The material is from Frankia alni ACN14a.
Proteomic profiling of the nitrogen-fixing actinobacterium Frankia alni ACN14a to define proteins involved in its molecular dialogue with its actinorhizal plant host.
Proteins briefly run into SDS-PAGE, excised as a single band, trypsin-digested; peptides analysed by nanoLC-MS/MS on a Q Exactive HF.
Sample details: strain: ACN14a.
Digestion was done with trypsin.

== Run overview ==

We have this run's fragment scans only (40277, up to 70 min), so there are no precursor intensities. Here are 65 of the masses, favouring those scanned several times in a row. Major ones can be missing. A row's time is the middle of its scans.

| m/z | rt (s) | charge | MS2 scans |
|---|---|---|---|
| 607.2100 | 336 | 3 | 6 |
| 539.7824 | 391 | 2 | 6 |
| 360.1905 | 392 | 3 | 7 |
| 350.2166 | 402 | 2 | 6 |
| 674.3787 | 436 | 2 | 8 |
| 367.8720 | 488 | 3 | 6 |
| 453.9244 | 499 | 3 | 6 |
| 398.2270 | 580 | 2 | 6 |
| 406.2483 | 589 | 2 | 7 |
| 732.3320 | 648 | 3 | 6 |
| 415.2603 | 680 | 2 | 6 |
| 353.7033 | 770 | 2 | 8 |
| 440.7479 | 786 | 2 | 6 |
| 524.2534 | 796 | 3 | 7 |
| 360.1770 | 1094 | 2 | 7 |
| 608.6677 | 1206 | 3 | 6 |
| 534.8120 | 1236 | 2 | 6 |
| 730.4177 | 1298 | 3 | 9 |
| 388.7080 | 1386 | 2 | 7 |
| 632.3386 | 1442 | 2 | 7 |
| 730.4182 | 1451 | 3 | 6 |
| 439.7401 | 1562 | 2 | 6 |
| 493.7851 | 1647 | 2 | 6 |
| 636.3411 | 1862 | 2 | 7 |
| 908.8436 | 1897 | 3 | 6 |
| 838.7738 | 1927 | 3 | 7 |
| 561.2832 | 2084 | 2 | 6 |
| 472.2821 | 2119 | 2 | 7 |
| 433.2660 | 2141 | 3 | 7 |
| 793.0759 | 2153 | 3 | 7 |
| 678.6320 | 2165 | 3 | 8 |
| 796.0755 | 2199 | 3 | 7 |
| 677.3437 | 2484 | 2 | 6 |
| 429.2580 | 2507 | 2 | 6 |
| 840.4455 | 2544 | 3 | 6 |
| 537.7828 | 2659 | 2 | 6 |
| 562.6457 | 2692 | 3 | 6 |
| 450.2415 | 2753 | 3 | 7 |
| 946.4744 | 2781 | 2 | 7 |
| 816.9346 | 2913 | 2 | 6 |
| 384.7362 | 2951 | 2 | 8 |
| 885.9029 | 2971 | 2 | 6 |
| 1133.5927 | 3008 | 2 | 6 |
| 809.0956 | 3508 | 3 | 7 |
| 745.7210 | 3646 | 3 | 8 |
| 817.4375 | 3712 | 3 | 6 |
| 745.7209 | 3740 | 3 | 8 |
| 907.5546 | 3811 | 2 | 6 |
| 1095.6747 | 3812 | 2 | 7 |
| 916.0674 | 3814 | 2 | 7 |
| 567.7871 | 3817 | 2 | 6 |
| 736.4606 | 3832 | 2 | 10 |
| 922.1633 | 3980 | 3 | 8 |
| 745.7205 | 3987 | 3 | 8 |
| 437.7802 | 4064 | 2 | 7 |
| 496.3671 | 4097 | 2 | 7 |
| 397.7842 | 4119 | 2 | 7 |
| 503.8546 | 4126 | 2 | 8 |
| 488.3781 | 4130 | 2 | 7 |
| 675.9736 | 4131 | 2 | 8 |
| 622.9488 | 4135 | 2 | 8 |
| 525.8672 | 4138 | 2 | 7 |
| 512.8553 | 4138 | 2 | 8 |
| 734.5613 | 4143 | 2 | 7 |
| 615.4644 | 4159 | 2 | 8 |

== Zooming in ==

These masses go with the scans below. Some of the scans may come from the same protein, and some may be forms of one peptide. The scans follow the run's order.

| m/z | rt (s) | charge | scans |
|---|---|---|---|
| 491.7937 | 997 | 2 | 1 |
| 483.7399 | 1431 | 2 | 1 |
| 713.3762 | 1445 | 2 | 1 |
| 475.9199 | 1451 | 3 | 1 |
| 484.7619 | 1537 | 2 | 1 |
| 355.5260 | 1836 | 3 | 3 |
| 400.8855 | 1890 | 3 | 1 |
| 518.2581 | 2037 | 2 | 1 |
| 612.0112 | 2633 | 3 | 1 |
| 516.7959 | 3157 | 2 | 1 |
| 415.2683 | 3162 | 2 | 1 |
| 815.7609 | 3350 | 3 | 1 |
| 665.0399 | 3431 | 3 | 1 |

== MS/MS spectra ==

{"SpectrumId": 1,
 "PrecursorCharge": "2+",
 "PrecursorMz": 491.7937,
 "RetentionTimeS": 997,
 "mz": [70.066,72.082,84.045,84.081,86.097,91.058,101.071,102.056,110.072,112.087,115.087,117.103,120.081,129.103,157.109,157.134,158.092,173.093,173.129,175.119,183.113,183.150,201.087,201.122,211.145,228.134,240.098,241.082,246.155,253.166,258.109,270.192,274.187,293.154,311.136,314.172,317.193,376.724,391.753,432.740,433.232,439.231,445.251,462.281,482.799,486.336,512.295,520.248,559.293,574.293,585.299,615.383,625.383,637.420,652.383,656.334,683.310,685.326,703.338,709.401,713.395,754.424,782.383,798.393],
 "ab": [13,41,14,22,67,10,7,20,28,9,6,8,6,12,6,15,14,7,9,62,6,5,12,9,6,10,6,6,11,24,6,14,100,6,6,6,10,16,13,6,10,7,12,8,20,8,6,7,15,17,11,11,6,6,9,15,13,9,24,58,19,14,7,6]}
Peptide: unknown
Several fragments fit a peptide of similar m/z: KQAQEAIEEQAAR (3+, m/z 491.25): y1 (175.119), y2 (246.155), y3 (317.193), y4 (445.251), y5 (574.293), b5 (585.299), b6 (656.334), y6 (703.338)

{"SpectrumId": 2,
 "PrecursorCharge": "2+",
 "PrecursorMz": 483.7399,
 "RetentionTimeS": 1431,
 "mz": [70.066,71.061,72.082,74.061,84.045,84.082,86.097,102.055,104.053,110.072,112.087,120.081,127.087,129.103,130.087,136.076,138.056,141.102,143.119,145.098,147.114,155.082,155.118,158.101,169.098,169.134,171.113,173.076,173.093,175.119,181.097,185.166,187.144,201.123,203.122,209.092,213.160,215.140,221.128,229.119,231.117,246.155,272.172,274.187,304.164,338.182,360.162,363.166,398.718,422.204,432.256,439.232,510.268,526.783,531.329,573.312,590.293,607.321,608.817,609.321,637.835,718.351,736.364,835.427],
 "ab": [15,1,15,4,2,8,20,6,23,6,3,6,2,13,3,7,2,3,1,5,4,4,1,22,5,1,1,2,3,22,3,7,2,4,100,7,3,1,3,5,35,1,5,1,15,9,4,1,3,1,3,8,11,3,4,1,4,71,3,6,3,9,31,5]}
Peptide: MVEPATYR (99%)
Assignments: imm P (70.066), imm V (72.082), imm T (74.061), imm E-H2O (84.045), imm E (102.055), imm M (104.053), imm R-NH3 (112.087), imm Y (136.076), int. PA-CO (141.102), int. AT-CO (145.098), int. AT-H2O (155.082), int. PA (169.098), int. AT (173.093), y1 (175.119), int. VE-CO (201.123), a2 (203.122), int. VE (229.119), b2 (231.117), y5++ (304.164), y2 (338.182), b3 (360.162), y3-NH3 (422.204), y3 (439.232), y4 (510.268), y5-NH3 (590.293), y5 (607.321), y6-H2O (718.351), y6 (736.364), y7 (835.427)

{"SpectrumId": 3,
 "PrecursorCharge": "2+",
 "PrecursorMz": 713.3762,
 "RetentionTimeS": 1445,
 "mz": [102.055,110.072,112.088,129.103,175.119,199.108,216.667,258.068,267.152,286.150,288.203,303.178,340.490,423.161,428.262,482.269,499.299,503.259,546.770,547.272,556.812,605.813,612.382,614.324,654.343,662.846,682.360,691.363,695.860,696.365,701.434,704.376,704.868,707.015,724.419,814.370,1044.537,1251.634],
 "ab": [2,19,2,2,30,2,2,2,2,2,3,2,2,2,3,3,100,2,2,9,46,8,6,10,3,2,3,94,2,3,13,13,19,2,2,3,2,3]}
Peptide: TPDDGATRLPVQR (99%)
Assignments: imm R-NH3 (112.088), y1 (175.119), b2 (199.108), y2-NH3 (286.150), y2 (303.178), y4-NH3 (482.269), y4 (499.299), y10++ (556.812), y11-NH3++ (605.813), y5 (612.382), y11++ (614.324), y12-NH3++ (654.343), y12++ (662.846), prec-H2O++ (704.376), prec-NH3++ (704.868), b8 (814.370), b12 (1251.634)

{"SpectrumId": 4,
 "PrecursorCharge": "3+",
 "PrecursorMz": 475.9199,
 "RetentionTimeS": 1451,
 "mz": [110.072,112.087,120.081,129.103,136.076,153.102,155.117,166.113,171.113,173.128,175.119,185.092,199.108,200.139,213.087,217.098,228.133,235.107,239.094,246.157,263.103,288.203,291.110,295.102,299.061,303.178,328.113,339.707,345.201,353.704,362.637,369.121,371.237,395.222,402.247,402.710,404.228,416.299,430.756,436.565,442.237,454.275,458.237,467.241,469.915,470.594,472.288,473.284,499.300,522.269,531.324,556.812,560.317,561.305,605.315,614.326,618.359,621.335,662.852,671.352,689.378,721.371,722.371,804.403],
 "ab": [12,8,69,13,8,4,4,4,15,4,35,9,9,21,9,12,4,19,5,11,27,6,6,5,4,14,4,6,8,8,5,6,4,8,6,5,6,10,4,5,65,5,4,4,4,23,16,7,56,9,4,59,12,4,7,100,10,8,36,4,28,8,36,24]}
The same neutral mass as scan 3, in a different charge state and at about the same time. The peaks in common include that scan's b2, y1, y2, y4, y10++, y11++ and y12++.
Peptide: TPDDGATRLPVQR (99%)
Assignments: imm R-NH3 (112.087), a2 (171.113), y1 (175.119), b2 (199.108), y2 (303.178), int. PDD (328.113), int. TRL (371.237), y3 (402.247), y12+++ (442.237), prec-H2O+++ (469.915), y4 (499.300), y10++ (556.812), y11++ (614.326), y12++ (662.852)

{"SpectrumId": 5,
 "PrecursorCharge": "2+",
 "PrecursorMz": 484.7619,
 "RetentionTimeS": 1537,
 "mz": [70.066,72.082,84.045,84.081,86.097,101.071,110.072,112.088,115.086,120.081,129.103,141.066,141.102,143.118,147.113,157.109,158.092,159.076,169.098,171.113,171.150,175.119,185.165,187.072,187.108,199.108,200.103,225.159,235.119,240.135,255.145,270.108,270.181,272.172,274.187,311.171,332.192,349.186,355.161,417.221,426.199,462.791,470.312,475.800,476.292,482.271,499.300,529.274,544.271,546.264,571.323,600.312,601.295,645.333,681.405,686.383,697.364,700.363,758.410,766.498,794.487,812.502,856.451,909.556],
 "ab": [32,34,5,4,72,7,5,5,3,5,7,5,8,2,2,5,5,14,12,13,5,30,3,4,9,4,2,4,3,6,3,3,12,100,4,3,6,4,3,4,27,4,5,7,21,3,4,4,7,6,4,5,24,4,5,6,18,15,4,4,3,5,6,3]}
Peptide: TGLPAAADPR (99%)
Assignments: imm P (70.066), imm L/I (86.097), imm R-NH3 (112.088), b2-H2O (141.066), int. PA-CO (141.102), int. GL-CO (143.118), y1-H2O (157.109), y1-NH3 (158.092), b2 (159.076), int. PA (169.098), int. GL (171.113), y1 (175.119), int. AD (187.072), int. PAA (240.135), y2-NH3 (255.145), y2 (272.172), int. PAAA (311.171), y7++ (349.186), int. AADP (355.161), int. PAAAD (426.199), y5 (529.274), y6 (600.312), b8 (697.364)

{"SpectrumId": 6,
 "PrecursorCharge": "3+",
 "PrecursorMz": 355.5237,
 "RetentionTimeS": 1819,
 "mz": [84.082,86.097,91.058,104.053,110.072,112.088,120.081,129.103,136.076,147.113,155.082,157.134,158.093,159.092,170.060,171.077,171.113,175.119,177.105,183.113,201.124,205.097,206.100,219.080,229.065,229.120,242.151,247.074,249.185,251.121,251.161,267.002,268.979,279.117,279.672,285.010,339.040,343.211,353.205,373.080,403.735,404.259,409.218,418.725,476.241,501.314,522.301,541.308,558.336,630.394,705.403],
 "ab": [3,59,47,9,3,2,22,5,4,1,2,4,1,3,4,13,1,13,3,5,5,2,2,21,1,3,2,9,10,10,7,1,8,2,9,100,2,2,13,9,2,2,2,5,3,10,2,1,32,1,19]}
Peptide: LDMFGPTKR (99%)
Assignments: imm K-NH3 (84.082), imm L/I (86.097), imm M (104.053), imm R-NH3 (112.088), imm F (120.081), int. GP (155.082), y1-NH3 (158.093), y1 (175.119), a2 (201.124), int. FG (205.097), int. DM-CO (219.080), b2 (229.120), int. DM (247.074), int. MF-CO (251.121), y4++ (251.161), int. MF (279.117), y5++ (279.672), y6++ (353.205), y3 (404.259), y7++ (418.725), y8++ (476.241), y4 (501.314), y5-NH3 (541.308), y5 (558.336), y6 (705.403)

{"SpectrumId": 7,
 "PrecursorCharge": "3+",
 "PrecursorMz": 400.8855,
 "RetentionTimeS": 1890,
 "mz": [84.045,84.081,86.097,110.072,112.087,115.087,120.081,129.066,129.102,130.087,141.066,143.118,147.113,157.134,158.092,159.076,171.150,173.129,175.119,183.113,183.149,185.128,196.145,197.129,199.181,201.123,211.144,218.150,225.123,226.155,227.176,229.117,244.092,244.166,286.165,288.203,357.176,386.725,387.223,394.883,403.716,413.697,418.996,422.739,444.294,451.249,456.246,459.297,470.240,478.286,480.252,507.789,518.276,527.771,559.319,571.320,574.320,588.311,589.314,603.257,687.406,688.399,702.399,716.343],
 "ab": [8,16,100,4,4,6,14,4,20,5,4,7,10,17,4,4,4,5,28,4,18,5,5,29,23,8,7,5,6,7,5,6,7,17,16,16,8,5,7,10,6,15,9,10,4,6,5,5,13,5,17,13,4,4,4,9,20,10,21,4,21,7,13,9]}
Peptide: QLDAMRELPK (99%)
Assignments: imm E-H2O (84.045), imm K-NH3 (84.081), imm L/I (86.097), imm R-NH3 (112.087), y1-H2O (129.102), y1-NH3 (130.087), y1 (147.113), b2-NH3 (225.123), y2-H2O (226.155), y2 (244.166), b3 (357.176), y6++ (387.223), prec-H2O+++ (394.883), b7-H2O++ (413.697), y7++ (422.739), b8-H2O++ (470.240), y8++ (480.252), b9++ (527.771)

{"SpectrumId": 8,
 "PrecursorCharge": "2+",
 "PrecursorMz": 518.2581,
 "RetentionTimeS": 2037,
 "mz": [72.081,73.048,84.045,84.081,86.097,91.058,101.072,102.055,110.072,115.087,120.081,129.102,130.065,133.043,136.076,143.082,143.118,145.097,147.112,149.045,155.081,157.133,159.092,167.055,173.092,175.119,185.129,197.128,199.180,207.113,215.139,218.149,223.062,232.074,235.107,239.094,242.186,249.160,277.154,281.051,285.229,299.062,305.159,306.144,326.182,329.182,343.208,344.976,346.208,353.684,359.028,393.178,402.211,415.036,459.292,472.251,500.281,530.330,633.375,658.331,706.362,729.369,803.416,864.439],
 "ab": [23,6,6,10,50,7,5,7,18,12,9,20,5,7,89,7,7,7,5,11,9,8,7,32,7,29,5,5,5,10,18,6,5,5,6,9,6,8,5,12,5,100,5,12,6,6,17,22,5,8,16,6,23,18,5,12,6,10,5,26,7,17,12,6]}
Peptide: AAYAWEPAR isolated at M+1 (99%)
Assignments: imm E-H2O (84.045), imm E (102.055), a2 (115.087), imm Y (136.076), b2 (143.082), imm W (159.092), y1 (175.119), b3 (306.144), y3-NH3 (326.182), y3 (343.208), y4 (472.251), y5 (658.331), y6 (729.369)

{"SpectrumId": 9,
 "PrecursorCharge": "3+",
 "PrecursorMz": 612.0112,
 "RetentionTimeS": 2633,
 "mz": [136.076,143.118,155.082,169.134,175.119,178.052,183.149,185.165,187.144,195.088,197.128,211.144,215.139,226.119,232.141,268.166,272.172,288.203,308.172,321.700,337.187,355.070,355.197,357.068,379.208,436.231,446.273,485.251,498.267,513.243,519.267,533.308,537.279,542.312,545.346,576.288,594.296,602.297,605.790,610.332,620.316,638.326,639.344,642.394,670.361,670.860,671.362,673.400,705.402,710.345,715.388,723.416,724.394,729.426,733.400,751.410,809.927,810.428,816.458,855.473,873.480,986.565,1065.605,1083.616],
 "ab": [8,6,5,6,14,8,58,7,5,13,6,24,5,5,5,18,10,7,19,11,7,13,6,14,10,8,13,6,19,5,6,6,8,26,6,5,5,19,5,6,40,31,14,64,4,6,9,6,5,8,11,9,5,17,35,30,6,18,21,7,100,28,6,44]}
Peptide: GHLAGTTIPLGSSPVTIGR (99%)
Assignments: int. PV-CO (169.134), y1 (175.119), int. IP-CO (183.149), int. TI-CO (187.144), b2 (195.088), int. PV (197.128), int. IP (211.144), int. TI (215.139), y2 (232.141), int. PLG (268.166), b3 (308.172), y6++ (321.700), int. PLGS (355.197), b4 (379.208), b5 (436.231), y4 (446.273), b6-H2O (519.267), y11-H2O++ (533.308), b6 (537.279), y11++ (542.312), y5 (545.346), a7 (610.332), b7-H2O (620.316), b7 (638.326), y6 (642.394), a8 (723.416), y7 (729.426), b8-H2O (733.400), b8 (751.410), y8 (816.458), y9-H2O (855.473), y9 (873.480), y10 (986.565), y11-H2O (1065.605), y11 (1083.616)

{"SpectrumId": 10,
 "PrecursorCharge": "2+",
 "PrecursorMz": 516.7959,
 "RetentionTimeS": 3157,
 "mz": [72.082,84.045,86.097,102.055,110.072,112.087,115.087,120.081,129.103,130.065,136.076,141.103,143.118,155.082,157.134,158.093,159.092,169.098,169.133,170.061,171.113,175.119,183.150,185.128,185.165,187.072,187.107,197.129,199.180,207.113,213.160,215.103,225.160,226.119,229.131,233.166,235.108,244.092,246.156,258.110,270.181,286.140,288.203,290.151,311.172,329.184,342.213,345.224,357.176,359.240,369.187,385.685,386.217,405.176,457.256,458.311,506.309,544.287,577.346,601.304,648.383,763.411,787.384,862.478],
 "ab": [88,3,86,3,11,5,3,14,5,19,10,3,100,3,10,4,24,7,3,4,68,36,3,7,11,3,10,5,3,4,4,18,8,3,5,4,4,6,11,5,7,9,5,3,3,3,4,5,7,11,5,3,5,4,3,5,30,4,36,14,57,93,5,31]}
Peptide: GLVDAAFLAR (99%)
Assignments: imm V (72.082), imm L/I (86.097), imm R-NH3 (112.087), imm F (120.081), a2 (143.118), int. LA-CO (157.134), y1-NH3 (158.093), b2 (171.113), y1 (175.119), int. LA (185.128), int. LV-CO (185.165), int. DA (187.072), int. VD-CO (187.107), int. LV (213.160), int. VD (215.103), y2-NH3 (229.131), y2 (246.156), int. DAA (258.110), b3 (270.181), int. VDA (286.140), int. AAF (290.151), y3-NH3 (342.213), int. VDAA (357.176), y3 (359.240), int. DAAF (405.176), y4 (506.309), y5 (577.346), y6 (648.383), y7 (763.411), y8 (862.478)

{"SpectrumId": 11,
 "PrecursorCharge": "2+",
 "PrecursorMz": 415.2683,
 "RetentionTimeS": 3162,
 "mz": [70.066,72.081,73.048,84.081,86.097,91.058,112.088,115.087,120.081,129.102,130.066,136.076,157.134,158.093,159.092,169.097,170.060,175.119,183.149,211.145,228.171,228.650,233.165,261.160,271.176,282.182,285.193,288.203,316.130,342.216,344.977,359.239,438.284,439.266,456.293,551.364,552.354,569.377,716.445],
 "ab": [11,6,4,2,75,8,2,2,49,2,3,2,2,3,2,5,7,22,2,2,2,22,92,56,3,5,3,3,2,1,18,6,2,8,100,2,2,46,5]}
Peptide: LFLPALR (99%)
Assignments: imm P (70.066), imm L/I (86.097), imm R-NH3 (112.088), imm F (120.081), y1-NH3 (158.093), int. PA (169.097), y1 (175.119), int. LP-CO (183.149), int. LP (211.145), y4++ (228.650), a2 (233.165), b2 (261.160), y2-NH3 (271.176), int. LPA (282.182), y5++ (285.193), y2 (288.203), y3-NH3 (342.216), y3 (359.239), y4-H2O (438.284), y4-NH3 (439.266), y4 (456.293), y5-NH3 (552.354), y5 (569.377), y6 (716.445)

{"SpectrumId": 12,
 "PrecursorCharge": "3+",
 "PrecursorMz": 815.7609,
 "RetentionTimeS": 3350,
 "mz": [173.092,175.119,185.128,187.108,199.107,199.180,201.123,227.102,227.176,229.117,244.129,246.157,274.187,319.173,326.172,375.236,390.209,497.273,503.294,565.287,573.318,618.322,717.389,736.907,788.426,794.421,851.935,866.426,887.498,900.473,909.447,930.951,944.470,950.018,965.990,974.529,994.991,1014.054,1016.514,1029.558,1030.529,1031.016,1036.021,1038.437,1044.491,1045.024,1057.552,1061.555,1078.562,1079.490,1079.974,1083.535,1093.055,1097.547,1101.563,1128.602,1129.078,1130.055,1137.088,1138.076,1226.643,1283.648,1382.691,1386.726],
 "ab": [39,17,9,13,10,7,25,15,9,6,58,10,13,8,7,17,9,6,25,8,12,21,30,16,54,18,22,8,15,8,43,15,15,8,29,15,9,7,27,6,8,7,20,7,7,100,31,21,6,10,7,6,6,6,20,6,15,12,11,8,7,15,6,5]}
Peptide: SVTEELERLPEVSSVAVDLAGSR isolated at M+2 (99%)
Assignments: y1 (175.119), b2 (187.108), y3 (319.173), int. PEV (326.172), y4 (390.209), y5 (503.294), y6 (618.322), y7 (717.389), y8 (788.426), y9 (887.498), b8 (944.470), y10 (974.529), y19++ (1014.054), a9 (1029.558), b9 (1057.552), y11 (1061.555), y20++ (1078.562), y21++ (1129.078), b11 (1283.648), y14 (1386.726)

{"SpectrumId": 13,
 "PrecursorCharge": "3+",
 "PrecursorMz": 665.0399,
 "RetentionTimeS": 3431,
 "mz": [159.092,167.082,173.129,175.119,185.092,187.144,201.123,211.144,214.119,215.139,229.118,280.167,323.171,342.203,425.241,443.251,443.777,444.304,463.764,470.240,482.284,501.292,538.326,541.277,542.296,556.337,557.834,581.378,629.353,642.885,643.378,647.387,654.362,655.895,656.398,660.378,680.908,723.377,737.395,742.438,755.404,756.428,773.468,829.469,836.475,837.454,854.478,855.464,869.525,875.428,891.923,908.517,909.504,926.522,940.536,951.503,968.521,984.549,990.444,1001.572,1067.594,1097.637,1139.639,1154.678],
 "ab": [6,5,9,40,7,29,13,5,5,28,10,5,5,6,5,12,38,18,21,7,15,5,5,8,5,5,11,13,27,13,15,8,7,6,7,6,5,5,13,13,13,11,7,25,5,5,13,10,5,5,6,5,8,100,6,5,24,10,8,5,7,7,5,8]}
Peptide: LPGPAFATVNVPSLFGLHR (98%)
Assignments: int. PS-H2O (167.082), int. TV-CO (173.129), y1 (175.119), int. PS (185.092), int. TV (201.123), b2 (211.144), int. VN (214.119), int. PGPA (323.171), y8++ (463.764), int. PGPAF (470.240), y4 (482.284), int. PGPAFA (541.277), y5 (629.353), b7 (654.362), b8-H2O (737.395), y6 (742.438), b8 (755.404), y7 (829.469), b9-H2O (836.475), b9 (854.478), y8-H2O (908.517), y8-NH3 (909.504), y8 (926.522), b10-NH3 (951.503), b10 (968.521), b11 (1067.594), y10 (1139.639)

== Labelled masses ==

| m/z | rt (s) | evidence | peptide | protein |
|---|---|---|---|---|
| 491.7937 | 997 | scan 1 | unknown | - |
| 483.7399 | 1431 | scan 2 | MVEPATYR | Methyltransferase type 12 (Q0RPH5) |
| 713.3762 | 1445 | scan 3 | TPDDGATRLPVQR | Methyltransferase type 12 (Q0RPH5) |
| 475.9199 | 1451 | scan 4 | TPDDGATRLPVQR | Methyltransferase type 12 (Q0RPH5) |
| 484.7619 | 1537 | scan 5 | TGLPAAADPR | Methyltransferase type 12 (Q0RPH5) |
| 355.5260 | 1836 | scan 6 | LDMFGPTKR | FHA domain-containing protein (Q0RB15) |
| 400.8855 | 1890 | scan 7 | QLDAMRELPK | D-isomer specific 2-hydroxyacid dehydrogenase (Q0RPA4) |
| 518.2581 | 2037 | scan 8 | AAYAWEPAR isolated at M+1 | Methyltransferase type 12 (Q0RPH5) |
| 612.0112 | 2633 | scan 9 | GHLAGTTIPLGSSPVTIGR | FHA domain-containing protein (Q0RB15) |
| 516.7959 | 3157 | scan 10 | GLVDAAFLAR | D-isomer specific 2-hydroxyacid dehydrogenase (Q0RPA4) |
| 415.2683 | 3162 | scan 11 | LFLPALR | Methyltransferase type 12 (Q0RPH5) |
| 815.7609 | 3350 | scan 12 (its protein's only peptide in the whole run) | SVTEELERLPEVSSVAVDLAGSR isolated at M+2 | Regulator (Q0RS12) (rests on one peptide) |
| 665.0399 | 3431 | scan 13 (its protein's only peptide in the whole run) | LPGPAFATVNVPSLFGLHR | Iron-containing redox enzyme family protein (Q0RBR4) (rests on one peptide) |

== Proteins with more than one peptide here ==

- Scans 2, 3, 4, 5, 8 and 11: 5 peptides of Methyltransferase type 12 (FRAAL1908, Q0RPH5). These scans cover residues 100-107, 131-140 and 182-210 of its 655 residues.
- Scans 6 and 9: 2 peptides of FHA domain-containing protein (FRAAL6750, Q0RB15). These scans cover residues 35-43 and 79-97 of its 165 residues.
- Scans 7 and 10: 2 peptides of D-isomer specific 2-hydroxyacid dehydrogenase (FRAAL1979, Q0RPA4). These scans cover residues 55-64 and 201-210 of its 303 residues.